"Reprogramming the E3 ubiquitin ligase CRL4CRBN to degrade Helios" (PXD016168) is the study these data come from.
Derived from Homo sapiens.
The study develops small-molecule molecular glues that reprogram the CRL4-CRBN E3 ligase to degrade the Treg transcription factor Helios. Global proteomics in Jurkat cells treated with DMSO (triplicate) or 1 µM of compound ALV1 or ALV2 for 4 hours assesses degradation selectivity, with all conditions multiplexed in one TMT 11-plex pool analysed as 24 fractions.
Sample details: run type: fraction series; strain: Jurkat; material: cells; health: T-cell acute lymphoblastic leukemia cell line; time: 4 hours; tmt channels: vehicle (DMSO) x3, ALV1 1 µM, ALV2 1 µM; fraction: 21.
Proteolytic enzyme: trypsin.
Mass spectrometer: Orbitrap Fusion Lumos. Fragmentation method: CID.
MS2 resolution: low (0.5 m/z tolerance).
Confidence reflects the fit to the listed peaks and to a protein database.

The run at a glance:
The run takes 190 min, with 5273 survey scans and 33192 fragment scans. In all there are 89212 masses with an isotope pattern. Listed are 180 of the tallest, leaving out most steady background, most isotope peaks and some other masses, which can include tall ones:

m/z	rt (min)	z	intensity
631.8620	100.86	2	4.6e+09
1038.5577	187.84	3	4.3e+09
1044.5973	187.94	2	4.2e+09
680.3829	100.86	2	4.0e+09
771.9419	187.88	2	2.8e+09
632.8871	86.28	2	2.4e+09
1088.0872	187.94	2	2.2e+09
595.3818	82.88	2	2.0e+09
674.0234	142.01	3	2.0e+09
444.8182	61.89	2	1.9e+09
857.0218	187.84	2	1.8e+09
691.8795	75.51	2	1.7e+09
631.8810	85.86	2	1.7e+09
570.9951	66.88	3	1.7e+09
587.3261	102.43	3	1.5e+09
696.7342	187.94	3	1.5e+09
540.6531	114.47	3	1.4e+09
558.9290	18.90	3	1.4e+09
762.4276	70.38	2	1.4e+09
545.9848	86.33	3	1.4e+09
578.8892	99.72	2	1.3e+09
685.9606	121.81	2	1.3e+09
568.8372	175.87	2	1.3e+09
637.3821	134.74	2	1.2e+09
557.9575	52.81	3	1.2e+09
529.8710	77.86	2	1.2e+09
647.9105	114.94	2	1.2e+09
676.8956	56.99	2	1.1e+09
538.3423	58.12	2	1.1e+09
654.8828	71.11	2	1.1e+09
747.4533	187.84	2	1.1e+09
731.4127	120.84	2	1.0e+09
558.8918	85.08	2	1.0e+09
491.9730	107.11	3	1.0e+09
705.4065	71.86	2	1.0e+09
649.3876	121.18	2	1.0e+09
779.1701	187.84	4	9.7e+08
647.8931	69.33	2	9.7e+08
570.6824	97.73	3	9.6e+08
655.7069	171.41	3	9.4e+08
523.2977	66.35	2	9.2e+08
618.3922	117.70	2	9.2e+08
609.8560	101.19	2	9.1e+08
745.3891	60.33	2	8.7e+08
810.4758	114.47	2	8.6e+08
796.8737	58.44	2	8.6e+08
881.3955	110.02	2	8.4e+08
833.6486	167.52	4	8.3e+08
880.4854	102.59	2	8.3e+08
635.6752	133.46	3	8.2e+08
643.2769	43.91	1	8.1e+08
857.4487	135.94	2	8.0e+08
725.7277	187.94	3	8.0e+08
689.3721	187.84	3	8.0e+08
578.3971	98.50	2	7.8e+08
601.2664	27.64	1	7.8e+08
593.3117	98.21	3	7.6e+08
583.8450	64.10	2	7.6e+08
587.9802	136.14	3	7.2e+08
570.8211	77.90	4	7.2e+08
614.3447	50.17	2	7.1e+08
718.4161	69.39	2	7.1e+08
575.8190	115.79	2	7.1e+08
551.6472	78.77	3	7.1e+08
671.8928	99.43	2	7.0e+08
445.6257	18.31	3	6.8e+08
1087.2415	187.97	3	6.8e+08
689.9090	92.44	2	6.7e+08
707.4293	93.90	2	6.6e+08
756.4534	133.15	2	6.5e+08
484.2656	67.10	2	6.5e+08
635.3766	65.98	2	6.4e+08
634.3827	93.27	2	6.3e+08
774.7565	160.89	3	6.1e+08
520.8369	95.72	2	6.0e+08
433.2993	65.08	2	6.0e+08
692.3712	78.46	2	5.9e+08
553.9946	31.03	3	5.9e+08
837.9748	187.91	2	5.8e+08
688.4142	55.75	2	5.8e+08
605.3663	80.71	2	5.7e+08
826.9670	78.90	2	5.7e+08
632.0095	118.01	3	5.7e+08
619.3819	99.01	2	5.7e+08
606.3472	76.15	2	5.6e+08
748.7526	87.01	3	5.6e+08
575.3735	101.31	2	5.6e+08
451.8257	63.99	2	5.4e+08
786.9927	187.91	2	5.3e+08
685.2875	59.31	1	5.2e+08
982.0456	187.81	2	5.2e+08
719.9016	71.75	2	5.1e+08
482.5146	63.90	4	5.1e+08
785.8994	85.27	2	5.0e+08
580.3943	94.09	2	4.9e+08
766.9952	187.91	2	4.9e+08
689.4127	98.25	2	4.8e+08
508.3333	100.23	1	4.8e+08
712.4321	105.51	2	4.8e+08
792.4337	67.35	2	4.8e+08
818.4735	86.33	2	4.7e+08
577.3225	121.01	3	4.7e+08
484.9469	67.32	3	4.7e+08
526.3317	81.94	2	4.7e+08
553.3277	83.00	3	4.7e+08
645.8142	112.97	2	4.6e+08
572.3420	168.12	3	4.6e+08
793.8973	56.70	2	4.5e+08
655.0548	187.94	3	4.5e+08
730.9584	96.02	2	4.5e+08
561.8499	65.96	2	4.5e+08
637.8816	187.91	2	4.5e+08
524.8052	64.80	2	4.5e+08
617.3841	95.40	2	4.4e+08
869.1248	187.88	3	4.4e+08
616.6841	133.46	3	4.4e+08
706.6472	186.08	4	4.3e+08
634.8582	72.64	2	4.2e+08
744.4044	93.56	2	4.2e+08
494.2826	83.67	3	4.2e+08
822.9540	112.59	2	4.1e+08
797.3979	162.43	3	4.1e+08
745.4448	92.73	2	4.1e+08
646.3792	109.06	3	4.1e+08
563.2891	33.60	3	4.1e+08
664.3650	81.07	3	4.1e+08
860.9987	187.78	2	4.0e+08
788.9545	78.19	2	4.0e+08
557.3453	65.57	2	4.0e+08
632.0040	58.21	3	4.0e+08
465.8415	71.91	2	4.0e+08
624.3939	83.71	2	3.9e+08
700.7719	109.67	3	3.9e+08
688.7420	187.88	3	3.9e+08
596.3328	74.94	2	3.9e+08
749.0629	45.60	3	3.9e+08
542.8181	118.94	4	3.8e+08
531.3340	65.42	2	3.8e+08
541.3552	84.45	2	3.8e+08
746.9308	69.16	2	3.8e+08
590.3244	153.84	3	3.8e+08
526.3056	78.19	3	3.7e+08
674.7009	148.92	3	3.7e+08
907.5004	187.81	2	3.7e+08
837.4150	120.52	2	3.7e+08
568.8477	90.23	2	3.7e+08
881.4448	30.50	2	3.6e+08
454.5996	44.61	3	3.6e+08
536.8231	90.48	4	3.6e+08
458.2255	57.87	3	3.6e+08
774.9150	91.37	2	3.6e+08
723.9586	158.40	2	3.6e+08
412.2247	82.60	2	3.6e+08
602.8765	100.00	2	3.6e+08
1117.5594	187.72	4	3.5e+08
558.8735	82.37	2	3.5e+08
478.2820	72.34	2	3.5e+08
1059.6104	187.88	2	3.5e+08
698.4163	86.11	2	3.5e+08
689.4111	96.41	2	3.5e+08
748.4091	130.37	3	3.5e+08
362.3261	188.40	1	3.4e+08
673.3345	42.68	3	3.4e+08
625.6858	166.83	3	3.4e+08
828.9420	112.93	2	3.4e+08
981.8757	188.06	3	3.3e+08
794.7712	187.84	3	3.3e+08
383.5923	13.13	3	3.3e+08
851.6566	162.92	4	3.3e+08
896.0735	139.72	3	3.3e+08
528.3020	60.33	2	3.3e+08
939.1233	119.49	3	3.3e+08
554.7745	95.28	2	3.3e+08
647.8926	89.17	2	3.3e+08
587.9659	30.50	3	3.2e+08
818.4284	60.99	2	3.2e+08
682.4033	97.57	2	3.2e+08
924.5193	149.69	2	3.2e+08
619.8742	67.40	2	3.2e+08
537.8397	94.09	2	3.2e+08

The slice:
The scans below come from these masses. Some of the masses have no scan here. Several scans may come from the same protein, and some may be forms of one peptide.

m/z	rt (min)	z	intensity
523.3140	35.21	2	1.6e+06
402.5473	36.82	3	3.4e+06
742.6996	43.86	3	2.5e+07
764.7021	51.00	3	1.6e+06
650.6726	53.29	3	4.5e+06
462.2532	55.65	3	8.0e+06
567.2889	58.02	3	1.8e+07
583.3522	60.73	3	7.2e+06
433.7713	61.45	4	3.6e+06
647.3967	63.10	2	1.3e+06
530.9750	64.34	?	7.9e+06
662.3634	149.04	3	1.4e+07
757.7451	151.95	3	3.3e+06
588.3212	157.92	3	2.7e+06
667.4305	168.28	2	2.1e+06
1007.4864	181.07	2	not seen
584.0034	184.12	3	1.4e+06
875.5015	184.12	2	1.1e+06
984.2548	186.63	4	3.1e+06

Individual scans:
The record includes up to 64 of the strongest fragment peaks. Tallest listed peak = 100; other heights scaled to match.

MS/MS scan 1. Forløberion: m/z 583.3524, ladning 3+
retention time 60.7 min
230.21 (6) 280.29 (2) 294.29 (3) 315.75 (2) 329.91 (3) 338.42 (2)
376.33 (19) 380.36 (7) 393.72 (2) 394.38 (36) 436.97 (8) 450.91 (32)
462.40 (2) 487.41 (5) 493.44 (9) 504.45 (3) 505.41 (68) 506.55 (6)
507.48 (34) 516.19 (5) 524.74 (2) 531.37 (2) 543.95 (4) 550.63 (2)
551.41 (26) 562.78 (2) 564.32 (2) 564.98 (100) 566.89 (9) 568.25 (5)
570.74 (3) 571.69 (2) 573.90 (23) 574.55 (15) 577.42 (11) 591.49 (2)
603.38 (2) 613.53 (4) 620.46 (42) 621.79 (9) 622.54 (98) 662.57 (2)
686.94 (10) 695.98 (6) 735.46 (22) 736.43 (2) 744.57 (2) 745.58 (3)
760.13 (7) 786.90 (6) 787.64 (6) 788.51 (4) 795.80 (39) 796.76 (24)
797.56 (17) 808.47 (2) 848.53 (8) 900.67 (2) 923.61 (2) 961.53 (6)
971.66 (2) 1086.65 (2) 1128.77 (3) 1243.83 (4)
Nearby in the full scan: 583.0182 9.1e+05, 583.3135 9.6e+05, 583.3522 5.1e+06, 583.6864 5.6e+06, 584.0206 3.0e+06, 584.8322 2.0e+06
Peak labels: 294.29 [b1 2+]; 329.91 [b2 2+]; 376.33 [y1]; 450.91 [b4 2+]; 487.41 [y2-H2O]; 505.41 [y2]; 506.55 [y2 M+1]; 564.98 [b6 2+]; 577.42 [prec-H2O 3+]; 603.38 [y3-NH3]; 620.46 [y3]; 622.54 [b7 2+]; 686.94 [b8 2+]; 848.53 [y5]; 900.67 [b4]; 1128.77 [b6]; 1243.83 [b7]
ID: [TMT6plex]-K[TMT6plex]ALEDIDEK[TMT6plex]
Conf.: 80%
Alternative assignments: [TMT6plex]-K[TMT6plex]AELDIDEK[TMT6plex] (10%); [TMT6plex]-K[TMT6plex]ALEIDDEK[TMT6plex] (5%)
Source protein: Nesprin-2 (SYNE2, Q8WXH0), if the peptide is right

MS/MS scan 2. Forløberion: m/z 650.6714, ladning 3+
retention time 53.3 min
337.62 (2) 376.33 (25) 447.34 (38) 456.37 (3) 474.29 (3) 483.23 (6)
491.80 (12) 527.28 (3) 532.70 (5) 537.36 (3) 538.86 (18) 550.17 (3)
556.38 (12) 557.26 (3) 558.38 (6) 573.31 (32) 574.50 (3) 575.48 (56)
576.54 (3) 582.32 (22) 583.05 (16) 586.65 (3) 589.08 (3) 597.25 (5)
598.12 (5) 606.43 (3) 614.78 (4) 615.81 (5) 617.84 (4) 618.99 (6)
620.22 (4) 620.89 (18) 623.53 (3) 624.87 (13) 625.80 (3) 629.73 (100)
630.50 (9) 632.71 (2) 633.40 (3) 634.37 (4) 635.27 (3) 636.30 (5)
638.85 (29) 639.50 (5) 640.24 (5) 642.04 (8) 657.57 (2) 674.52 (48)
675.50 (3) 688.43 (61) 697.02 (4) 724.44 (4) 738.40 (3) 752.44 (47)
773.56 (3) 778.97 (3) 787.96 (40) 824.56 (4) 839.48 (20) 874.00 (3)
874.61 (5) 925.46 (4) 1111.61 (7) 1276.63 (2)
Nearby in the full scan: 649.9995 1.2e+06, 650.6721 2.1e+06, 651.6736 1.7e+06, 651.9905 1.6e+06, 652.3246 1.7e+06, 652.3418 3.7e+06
Peak labels: 376.33 [y1]; 447.34 [y2]; 474.29 [b5 2+]; 527.28 [b2]; 538.86 [b6 2+]; 558.38 [y3-NH3]; 573.31 [b7-H2O 2+]; 575.48 [y3]; 576.54 [y3 M+1]; 582.32 [b7 2+]; 638.85 [b8 2+]; 674.52 [y4]; 675.50 [y4 M+1]; 688.43 [b9 2+]; 752.44 [b10 2+]; 787.96 [b11 2+]; 874.61 [y6]; 1276.63 [b8]
ID: [TMT6plex]-C[Carbamidomethyl]HLC[Carbamidomethyl]M[Oxidation]ESIVQAK[TMT6plex]
Conf.: 99%
Source protein: Ankyrin repeat domain-containing protein 17 (ANKRD17, O75179)

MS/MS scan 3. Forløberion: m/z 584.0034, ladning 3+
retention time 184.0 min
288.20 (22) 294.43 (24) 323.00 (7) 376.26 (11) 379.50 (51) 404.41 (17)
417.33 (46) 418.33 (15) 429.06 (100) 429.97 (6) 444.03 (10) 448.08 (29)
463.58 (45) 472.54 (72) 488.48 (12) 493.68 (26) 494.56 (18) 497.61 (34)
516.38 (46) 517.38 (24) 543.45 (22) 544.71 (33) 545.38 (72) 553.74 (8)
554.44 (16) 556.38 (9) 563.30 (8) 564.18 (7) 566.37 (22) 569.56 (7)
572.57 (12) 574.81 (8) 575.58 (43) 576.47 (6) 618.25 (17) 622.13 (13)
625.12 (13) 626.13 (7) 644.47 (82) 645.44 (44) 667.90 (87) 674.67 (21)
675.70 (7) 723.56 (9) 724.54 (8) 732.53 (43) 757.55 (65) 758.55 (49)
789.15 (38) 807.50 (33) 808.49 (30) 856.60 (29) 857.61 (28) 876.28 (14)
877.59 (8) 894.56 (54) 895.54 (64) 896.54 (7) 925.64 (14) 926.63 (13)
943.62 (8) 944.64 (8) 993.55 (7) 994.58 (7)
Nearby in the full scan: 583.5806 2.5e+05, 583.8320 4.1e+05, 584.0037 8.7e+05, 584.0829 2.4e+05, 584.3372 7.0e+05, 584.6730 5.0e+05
Peak labels: 288.20 [y2]; 404.41 [y6 2+]; 417.33 [y3]; 418.33 [y3 M+1]; 429.06 [b6 2+]; 448.08 [y7 2+]; 463.58 [b7-H2O 2+]; 472.54 [b7 2+]; 488.48 [y8-H2O 2+]; 497.61 [y8 2+]; 516.38 [y4]; 618.25 [b9 2+ or y10 2+]; 644.47 [y5 or b4]; 757.55 [b5]; 807.50 [y6]; 856.60 [b6]; 877.59 [y7-NH3]; 894.56 [y7]; 925.64 [b7-H2O]; 943.62 [b7]; 993.55 [y8]
ID: [TMT6plex]-TIAEIVSYQVELR
Conf.: 99%
Source protein: Nesprin-2 (SYNE2, Q8WXH0)

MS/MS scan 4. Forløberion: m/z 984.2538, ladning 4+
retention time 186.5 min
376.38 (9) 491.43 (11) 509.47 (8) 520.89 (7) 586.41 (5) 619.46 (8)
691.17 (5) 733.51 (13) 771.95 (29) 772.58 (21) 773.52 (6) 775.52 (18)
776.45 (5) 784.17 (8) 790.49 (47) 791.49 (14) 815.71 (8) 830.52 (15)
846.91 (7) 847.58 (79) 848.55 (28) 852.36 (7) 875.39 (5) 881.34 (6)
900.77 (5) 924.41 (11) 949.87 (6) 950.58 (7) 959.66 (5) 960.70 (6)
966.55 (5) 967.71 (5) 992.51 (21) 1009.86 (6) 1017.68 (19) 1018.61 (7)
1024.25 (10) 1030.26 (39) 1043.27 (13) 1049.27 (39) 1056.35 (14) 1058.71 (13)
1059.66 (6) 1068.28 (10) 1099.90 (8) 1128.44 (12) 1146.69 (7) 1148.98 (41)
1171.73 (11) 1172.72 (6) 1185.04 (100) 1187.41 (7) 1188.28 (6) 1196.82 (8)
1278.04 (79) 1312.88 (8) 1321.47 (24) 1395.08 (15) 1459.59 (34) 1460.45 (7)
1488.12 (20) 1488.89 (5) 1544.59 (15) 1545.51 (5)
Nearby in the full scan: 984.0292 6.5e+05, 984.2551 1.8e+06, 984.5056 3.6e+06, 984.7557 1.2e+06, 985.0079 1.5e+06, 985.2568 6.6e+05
Peak labels: 376.38 [y1]; 491.43 [y2]; 509.47 [y8 2+]; 619.46 [y3]; 691.17 [y11 2+]; 733.51 [y4]; 775.52 [b6]; 776.45 [b6 M+1]; 784.17 [y12 2+]; 790.49 [y5]; 791.49 [y5 M+1]; 830.52 [y6-NH3]; 847.58 [y6]; 848.55 [y6 M+1]; 900.77 [b17-H2O 2+]; 960.70 [y7]; 1009.86 [y17 2+]; 1017.68 [y8]; 1018.61 [y8 M+1]; 1056.35 [b20 2+]; 1058.71 [b9]; 1059.66 [b9 M+1]; 1099.90 [b21 2+]; 1128.44 [b22 2+]; 1146.69 [y9]; 1171.73 [b10]; 1172.72 [b10 M+1]; 1185.04 [b23 2+]; 1196.82 [y21 2+]; 1278.04 [b24 2+]; 1321.47 [b25 2+]; 1395.08 [b26 2+]; 1459.59 [b27 2+]; 1488.12 [b28 2+ or y27 2+]; 1544.59 [b29 2+]
ID: [TMT6plex]-QTGTSAPSVIGSNLSTSVGHSGIWSFEGIGGNQDK[TMT6plex]
Conf.: 99%
Source protein: Ankyrin repeat domain-containing protein 17 (ANKRD17, O75179)

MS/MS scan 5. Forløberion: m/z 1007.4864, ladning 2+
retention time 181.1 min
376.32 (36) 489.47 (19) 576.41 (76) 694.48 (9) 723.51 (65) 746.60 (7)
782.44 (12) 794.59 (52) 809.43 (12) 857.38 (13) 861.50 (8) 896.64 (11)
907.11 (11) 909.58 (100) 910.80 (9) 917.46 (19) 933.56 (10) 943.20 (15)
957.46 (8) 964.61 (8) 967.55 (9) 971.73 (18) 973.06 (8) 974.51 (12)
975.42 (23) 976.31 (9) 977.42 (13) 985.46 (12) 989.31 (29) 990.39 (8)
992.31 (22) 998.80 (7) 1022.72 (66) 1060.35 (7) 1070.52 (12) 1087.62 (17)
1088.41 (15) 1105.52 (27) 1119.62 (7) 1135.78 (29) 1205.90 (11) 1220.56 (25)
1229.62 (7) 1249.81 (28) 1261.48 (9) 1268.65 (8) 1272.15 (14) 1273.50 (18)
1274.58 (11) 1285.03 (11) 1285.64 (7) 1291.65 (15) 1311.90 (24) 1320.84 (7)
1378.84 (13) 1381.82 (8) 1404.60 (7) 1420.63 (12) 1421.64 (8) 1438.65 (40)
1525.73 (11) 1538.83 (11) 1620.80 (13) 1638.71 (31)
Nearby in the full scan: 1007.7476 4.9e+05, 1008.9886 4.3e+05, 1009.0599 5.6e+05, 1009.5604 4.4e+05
Peak labels: 376.32 [y1]; 489.47 [y2]; 576.41 [y3]; 723.51 [y4]; 794.59 [y5]; 909.58 [y6]; 974.51 [b9-H2O]; 975.42 [b9-NH3]; 976.31 [b9-NH3 M+1]; 992.31 [b9]; 1022.72 [y7]; 1105.52 [b10]; 1135.78 [y8]; 1220.56 [b11]; 1249.81 [y9]; 1273.50 [b12-H2O]; 1291.65 [b12]; 1378.84 [y10]; 1420.63 [b13-H2O]; 1438.65 [b13]; 1525.73 [b14]; 1538.83 [y11]; 1620.80 [b15-H2O]; 1638.71 [b15]
ID: GDDTSC[Carbamidomethyl]ENLLDAFSIK[TMT6plex]
Conf.: 99%
Source protein: Nesprin-2 (SYNE2, Q8WXH0)

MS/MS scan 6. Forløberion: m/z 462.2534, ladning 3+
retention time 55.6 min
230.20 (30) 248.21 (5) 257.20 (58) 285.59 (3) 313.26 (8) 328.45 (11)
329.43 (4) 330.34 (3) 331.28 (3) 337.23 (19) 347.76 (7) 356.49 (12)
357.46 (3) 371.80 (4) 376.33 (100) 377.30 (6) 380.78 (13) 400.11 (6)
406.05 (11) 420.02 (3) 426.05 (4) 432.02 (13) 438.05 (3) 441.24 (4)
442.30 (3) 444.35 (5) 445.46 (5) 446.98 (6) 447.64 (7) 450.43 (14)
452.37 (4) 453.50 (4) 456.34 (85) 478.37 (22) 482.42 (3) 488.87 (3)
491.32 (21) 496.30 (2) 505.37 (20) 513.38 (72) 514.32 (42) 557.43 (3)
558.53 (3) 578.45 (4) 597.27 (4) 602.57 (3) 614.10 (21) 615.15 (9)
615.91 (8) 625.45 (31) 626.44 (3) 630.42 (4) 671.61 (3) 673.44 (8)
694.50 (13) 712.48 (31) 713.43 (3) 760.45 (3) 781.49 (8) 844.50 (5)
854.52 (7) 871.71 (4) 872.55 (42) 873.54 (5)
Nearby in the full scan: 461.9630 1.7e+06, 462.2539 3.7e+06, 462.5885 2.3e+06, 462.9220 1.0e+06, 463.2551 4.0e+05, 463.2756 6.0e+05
Peak labels: 257.20 [y2 2+]; 313.26 [b3 2+]; 337.23 [y3 2+]; 376.33 [y1]; 377.30 [y1 M+1]; 380.78 [y4 2+]; 450.43 [a2]; 456.34 [prec-H2O 3+]; 478.37 [b2]; 505.37 [b6 2+]; 513.38 [y2]; 625.45 [b3]; 626.44 [b3 M+1]; 673.44 [y3]; 694.50 [b4-H2O]; 712.48 [b4]; 713.43 [b4 M+1]; 760.45 [y4]; 854.52 [b5-H2O]; 872.55 [b5]; 873.54 [b5 M+1]
ID: [TMT6plex]-TFFSC[Carbamidomethyl]HK[TMT6plex]
Conf.: 99%
Source protein: Retinoid-inducible serine carboxypeptidase (SCPEP1, Q9HB40)

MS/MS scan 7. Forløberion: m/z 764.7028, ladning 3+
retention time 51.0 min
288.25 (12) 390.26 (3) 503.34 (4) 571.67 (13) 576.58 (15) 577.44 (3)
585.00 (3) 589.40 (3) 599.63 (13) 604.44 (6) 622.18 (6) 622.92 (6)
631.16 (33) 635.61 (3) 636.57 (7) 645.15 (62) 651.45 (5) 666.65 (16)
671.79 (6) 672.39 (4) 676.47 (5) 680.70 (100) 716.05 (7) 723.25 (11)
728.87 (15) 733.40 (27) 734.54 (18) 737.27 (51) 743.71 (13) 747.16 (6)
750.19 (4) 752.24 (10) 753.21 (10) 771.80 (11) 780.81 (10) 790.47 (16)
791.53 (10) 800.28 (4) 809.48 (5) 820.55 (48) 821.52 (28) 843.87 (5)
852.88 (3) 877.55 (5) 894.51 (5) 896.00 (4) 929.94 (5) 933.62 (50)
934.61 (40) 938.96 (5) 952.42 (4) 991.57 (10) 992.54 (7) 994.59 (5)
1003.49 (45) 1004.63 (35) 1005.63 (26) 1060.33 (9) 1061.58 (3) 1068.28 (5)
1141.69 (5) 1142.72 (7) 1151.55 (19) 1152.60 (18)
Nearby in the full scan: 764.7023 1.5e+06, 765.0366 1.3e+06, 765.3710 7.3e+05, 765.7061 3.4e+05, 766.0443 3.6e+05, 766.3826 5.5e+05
Peak labels: 288.25 [y2]; 390.26 [b1]; 503.34 [b2]; 571.67 [y11 2+]; 589.40 [y5]; 604.44 [b3]; 645.15 [b9 2+]; 651.45 [y12 2+]; 676.47 [y6]; 680.70 [b10 2+]; 733.40 [y7]; 737.27 [b11 2+]; 752.24 [y14 2+]; 780.81 [b12 2+]; 790.47 [b5]; 791.53 [b5 M+1]; 820.55 [y8]; 821.52 [y8 M+1]; 877.55 [b6]; 933.62 [y9]; 991.57 [b7]; 992.54 [b7 M+1]; 1141.69 [y11]; 1151.55 [b8]
ID: [TMT6plex]-C[Carbamidomethyl]LTGESNC[Carbamidomethyl]HALSGSTAELR
Conf.: 99%
Source protein: Nesprin-2 (SYNE2, Q8WXH0)

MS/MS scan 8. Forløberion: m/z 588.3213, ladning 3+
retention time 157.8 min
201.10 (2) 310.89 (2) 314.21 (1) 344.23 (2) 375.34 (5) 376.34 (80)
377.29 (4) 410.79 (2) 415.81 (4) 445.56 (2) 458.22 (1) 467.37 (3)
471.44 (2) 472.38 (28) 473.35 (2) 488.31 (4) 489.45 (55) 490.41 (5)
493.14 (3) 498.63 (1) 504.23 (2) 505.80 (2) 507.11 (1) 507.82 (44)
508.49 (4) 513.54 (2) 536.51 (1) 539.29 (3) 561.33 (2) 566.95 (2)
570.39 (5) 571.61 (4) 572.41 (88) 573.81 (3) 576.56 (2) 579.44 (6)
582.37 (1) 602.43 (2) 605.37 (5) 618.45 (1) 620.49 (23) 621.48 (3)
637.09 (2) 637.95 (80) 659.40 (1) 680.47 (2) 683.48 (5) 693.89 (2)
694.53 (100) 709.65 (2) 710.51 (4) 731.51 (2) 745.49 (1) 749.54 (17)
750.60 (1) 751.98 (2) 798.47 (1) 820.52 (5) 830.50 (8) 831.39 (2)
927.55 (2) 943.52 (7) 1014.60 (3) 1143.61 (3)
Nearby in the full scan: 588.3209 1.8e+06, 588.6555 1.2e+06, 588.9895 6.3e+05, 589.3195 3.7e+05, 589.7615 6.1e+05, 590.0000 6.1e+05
Peak labels: 375.34 [y4 2+]; 376.34 [y1]; 377.29 [y1 M+1]; 415.81 [b5 2+]; 467.37 [y6 2+]; 471.44 [y2-H2O]; 472.38 [b6 2+ or y2-NH3]; 489.45 [y2]; 490.41 [y2 M+1]; 507.82 [b7 2+]; 572.41 [b8 2+]; 605.37 [b3]; 620.49 [y3]; 621.48 [y3 M+1]; 637.95 [b9 2+]; 694.53 [b10 2+]; 749.54 [y4]; 750.60 [y4 M+1]; 820.52 [y5]; 830.50 [b5]; 831.39 [b5 M+1]; 943.52 [b6]; 1014.60 [b7]; 1143.61 [b8]
ID: [TMT6plex]-DMEPQLAEMIK[TMT6plex]
Conf.: 99%
Source protein: Nesprin-2 (SYNE2, Q8WXH0)

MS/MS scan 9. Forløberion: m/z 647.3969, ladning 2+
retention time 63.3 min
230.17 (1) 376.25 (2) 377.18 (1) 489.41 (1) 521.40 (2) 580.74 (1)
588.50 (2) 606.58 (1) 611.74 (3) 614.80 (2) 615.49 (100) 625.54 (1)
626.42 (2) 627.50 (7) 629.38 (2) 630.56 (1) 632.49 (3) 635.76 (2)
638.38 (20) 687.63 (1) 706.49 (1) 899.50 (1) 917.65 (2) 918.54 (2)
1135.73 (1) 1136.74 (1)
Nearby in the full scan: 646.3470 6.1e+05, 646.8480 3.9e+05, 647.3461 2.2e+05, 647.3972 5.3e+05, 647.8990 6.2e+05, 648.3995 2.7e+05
Peak labels: 376.25 [y1]; 489.41 [y2]; 588.50 [y3]; 638.38 [prec-H2O 2+]; 918.54 [b6]
ID: [TMT6plex]-M[Oxidation]TEVVLK[TMT6plex]
Conf.: 99%
Source protein: Nesprin-2 (SYNE2, Q8WXH0)

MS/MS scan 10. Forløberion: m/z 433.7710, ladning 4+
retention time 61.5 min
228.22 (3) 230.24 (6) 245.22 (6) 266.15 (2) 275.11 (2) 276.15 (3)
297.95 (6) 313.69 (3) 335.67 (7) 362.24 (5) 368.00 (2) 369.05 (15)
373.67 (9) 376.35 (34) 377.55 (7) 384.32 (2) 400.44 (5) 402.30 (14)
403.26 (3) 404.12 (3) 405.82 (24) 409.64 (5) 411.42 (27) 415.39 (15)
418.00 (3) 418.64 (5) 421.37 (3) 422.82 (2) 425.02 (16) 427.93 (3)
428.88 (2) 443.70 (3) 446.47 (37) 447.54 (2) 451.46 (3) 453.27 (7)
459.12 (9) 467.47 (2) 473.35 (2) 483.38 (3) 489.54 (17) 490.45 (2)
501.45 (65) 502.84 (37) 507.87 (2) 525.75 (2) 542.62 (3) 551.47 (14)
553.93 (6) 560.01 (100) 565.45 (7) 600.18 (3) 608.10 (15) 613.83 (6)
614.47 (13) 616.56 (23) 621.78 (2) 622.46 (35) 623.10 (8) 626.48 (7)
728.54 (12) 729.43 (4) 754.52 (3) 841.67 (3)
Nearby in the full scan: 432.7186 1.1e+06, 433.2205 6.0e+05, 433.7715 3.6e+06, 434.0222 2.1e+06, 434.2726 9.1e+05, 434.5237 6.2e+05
Peak labels: 373.67 [y7 3+]; 376.35 [y1]; 377.55 [y1 M+1]; 384.32 [b2-H2O]; 402.30 [b2]; 403.26 [b2 M+1]; 411.42 [y8 3+]; 415.39 [b9 3+]; 421.37 [b6 2+]; 446.47 [y5 2+]; 473.35 [a3]; 483.38 [b3-H2O]; 489.54 [y2]; 490.45 [y2 M+1]; 501.45 [b3]; 502.84 [y6 2+]; 553.93 [b8 2+]; 560.01 [y7 2+]; 608.10 [y8-NH3 2+]; 614.47 [b4]; 616.56 [y8 2+]; 622.46 [b9 2+]; 626.48 [y3]; 728.54 [b5]; 729.43 [b5 M+1]; 754.52 [y4]; 841.67 [b6]
ID: [TMT6plex]-ATVLNLHQHLK[TMT6plex]
Conf.: 99%
Source protein: Nesprin-2 (SYNE2, Q8WXH0)

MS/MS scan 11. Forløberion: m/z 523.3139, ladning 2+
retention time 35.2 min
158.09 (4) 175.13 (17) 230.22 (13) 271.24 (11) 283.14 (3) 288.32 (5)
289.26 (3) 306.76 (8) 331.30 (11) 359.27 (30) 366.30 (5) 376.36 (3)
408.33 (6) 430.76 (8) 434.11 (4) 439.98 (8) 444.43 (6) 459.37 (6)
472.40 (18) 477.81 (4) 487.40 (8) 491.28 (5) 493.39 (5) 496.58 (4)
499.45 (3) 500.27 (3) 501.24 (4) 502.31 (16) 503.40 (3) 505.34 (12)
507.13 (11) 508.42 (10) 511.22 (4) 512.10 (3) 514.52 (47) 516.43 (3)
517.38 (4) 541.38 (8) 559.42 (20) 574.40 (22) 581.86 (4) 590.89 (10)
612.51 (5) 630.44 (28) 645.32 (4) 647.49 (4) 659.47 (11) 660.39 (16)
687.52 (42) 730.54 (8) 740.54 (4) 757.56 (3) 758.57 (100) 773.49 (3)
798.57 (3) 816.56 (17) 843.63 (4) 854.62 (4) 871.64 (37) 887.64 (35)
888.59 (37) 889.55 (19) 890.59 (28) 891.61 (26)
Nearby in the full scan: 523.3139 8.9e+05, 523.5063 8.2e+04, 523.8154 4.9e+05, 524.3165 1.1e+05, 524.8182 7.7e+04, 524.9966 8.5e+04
Peak labels: 158.09 [y1-NH3]; 175.13 [y1]; 271.24 [y2-NH3]; 288.32 [y2]; 331.30 [a1]; 359.27 [b1]; 444.43 [a2]; 472.40 [b2]; 487.40 [y4]; 514.52 [prec-H2O 2+]; 541.38 [b3-H2O]; 559.42 [b3]; 574.40 [y5]; 612.51 [b4-H2O]; 630.44 [b4]; 687.52 [y6]; 730.54 [a5]; 740.54 [b5-H2O]; 758.57 [b5]; 843.63 [a6]; 854.62 [b6-NH3]; 871.64 [b6]
ID: [TMT6plex]-EISAQIR
Conf.: 80%

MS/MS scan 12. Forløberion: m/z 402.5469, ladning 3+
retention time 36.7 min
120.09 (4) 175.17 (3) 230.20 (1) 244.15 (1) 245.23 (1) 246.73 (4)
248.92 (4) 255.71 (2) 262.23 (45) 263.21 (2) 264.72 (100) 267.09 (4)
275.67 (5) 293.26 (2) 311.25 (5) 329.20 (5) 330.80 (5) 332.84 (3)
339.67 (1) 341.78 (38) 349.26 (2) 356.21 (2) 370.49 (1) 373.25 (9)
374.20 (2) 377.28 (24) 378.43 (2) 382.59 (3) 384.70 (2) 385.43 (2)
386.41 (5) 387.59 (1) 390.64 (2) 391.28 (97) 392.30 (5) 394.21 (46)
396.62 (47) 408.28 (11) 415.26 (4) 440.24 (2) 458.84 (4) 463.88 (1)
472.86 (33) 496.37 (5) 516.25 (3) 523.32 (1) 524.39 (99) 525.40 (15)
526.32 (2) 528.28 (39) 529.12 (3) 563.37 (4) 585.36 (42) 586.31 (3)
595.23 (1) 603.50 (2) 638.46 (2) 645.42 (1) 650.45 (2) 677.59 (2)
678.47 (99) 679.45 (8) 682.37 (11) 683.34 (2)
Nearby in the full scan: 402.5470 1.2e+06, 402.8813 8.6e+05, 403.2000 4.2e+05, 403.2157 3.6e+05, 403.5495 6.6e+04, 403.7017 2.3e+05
Peak labels: 120.09 [imm. F]; 175.17 [y1]; 262.23 [y2]; 264.72 [y4 2+]; 293.26 [y5 2+]; 330.80 [b4-H2O 2+]; 341.78 [y6 2+]; 373.25 [y3-H2O]; 374.20 [y3-H2O M+1]; 377.28 [b1]; 378.43 [b1 M+1]; 391.28 [y3]; 392.30 [y3 M+1]; 396.62 [prec-H2O 3+]; 408.28 [b5 2+]; 415.26 [y7 2+]; 472.86 [b6 2+]; 496.37 [a2]; 516.25 [b7 2+]; 524.39 [b2]; 525.40 [b2 M+1]; 528.28 [y4]; 529.12 [y4 M+1]; 585.36 [y5]; 586.31 [y5 M+1]; 678.47 [b4]; 679.45 [b4 M+1]; 682.37 [y6]; 683.34 [y6 M+1]
ID: [TMT6plex]-FFPGHESR
Conf.: 99%
Source protein: U3 small nucleolar RNA-associated protein 4 homolog (UTP4, Q969X6)

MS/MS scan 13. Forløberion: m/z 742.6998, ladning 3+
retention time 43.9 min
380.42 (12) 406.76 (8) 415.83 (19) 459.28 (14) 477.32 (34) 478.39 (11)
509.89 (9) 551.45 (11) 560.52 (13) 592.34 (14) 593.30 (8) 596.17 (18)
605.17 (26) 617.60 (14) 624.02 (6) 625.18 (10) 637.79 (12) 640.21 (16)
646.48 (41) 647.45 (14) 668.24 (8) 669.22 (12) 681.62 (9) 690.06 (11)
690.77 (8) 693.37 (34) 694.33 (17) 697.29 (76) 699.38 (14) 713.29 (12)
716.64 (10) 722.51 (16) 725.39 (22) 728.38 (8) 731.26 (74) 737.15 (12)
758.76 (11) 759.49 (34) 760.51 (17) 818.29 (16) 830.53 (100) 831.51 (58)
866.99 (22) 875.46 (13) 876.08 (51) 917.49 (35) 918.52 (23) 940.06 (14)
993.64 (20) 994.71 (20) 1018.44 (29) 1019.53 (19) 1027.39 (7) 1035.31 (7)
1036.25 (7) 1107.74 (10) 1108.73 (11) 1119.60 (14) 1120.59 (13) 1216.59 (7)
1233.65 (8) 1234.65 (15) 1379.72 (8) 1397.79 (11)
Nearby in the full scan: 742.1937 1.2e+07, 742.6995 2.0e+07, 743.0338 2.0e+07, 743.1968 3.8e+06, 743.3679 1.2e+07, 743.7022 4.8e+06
Peak labels: 415.83 [y7 2+ or b6 2+]; 459.28 [y4-H2O or y8 2+]; 477.32 [y4]; 478.39 [y4 M+1]; 509.89 [y9 2+]; 551.45 [y10-H2O 2+]; 560.52 [y10 2+]; 592.34 [y5]; 605.17 [b9 2+]; 646.48 [b4 or b10-H2O 2+]; 690.06 [b11-H2O 2+ or y12-H2O 2+]; 693.37 [y6]; 694.33 [y6 M+1]; 725.39 [y13-H2O 2+]; 737.15 [prec-H2O 3+]; 759.49 [b5]; 760.51 [b5 M+1]; 818.29 [b13 2+]; 830.53 [b6 or y7]; 875.46 [b14 2+]; 917.49 [y8]; 918.52 [y8 M+1]; 993.64 [b7]; 1018.44 [y9]; 1019.53 [y9 M+1]; 1107.74 [b8]; 1119.60 [y10]; 1216.59 [y11-NH3]; 1233.65 [y11]
ID: [TMT6plex]-ESSLLAYNTTSHTDQSSR
Conf.: 99%
Source protein: Friend leukemia integration 1 transcription factor (FLI1, Q01543)

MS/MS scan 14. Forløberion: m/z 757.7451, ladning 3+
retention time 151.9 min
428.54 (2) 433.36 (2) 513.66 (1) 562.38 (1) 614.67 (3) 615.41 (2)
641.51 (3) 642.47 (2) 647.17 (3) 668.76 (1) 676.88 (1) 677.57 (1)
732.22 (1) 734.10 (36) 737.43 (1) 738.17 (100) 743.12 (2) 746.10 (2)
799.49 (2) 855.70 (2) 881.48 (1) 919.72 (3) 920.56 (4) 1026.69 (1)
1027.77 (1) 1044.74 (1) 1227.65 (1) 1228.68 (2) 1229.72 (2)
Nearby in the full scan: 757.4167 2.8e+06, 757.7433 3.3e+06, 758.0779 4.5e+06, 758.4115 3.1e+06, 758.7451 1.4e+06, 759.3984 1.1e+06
Peak labels: 614.67 [y10 2+]; 641.51 [b5]; 1228.68 [y10]; 1229.72 [y10 M+1]
ID: [TMT6plex]-GLLGALTSTPYSPTQ[Deamidated]HLER
Conf.: 65%
Source protein: CYFIP-related Rac1 interactor B (CYRIB, Q9NUQ9), if the peptide is right

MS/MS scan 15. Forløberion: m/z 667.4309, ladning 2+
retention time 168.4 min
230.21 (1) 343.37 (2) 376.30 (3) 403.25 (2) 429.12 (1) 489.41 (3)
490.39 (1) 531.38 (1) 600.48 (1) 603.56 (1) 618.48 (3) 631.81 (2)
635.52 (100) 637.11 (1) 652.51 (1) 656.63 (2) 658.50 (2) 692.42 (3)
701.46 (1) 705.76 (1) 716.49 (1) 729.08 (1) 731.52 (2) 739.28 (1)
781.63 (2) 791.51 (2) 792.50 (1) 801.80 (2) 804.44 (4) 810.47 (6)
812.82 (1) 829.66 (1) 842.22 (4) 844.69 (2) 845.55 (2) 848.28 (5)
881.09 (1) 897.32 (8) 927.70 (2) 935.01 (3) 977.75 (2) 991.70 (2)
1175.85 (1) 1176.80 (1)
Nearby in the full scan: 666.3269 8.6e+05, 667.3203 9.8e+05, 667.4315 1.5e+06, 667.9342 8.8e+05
Peak labels: 376.30 [y1]; 489.41 [y2]; 618.48 [y3]; 845.55 [b5]
ID: [TMT6plex]-LM[Oxidation]LIELK[TMT6plex]
Conf.: 90%
Source protein: Nesprin-2 (SYNE2, Q8WXH0)

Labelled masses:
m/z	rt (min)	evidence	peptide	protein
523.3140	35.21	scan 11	[TMT6plex]-EISAQIR (uncertain)	-
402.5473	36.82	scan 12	[TMT6plex]-FFPGHESR	UTP4
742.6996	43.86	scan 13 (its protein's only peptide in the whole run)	[TMT6plex]-ESSLLAYNTTSHTDQSSR	FLI1 (rests on one peptide)
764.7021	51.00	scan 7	[TMT6plex]-C[Carbamidomethyl]LTGESNC[Carbamidomethyl]HALSGSTAELR	SYNE2
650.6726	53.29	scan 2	[TMT6plex]-C[Carbamidomethyl]HLC[Carbamidomethyl]M[Oxidation]ESIVQAK[TMT6plex]	ANKRD17
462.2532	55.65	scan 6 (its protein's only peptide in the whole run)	[TMT6plex]-TFFSC[Carbamidomethyl]HK[TMT6plex]	SCPEP1 (rests on one peptide)
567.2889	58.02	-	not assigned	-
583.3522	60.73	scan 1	[TMT6plex]-K[TMT6plex]ALEDIDEK[TMT6plex] (uncertain)	SYNE2, if the peptide is right
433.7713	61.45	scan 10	[TMT6plex]-ATVLNLHQHLK[TMT6plex]	SYNE2
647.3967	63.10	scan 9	[TMT6plex]-M[Oxidation]TEVVLK[TMT6plex]	SYNE2
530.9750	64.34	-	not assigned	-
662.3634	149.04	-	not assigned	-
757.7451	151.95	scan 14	[TMT6plex]-GLLGALTSTPYSPTQ[Deamidated]HLER (uncertain)	CYRIB, if the peptide is right
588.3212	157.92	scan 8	[TMT6plex]-DMEPQLAEMIK[TMT6plex]	SYNE2
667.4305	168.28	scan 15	[TMT6plex]-LM[Oxidation]LIELK[TMT6plex]	SYNE2
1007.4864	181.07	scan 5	GDDTSC[Carbamidomethyl]ENLLDAFSIK[TMT6plex]	SYNE2
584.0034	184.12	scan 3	[TMT6plex]-TIAEIVSYQVELR	SYNE2
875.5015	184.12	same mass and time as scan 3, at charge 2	[TMT6plex]-TIAEIVSYQVELR	SYNE2
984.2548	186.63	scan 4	[TMT6plex]-QTGTSAPSVIGSNLSTSVGHSGIWSFEGIGGNQDK[TMT6plex]	ANKRD17

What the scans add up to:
- Scans 2 and 4: 2 peptides of Ankyrin repeat domain-containing protein 17 (ANKRD17, O75179). These scans cover residues 1434-1445 and 2437-2471 of its 2603 residues.
- Scans 3, 5, 7, 8, 9, 10 and 15: 7 peptides of Nesprin-2 (SYNE2, Q8WXH0). These scans cover residues 1394-1409, 1733-1751, 2156-2162, 3065-3071, 3943-3955, 4062-4072 and 5793-5803 of its 6885 residues. Scan 1 may belong here too.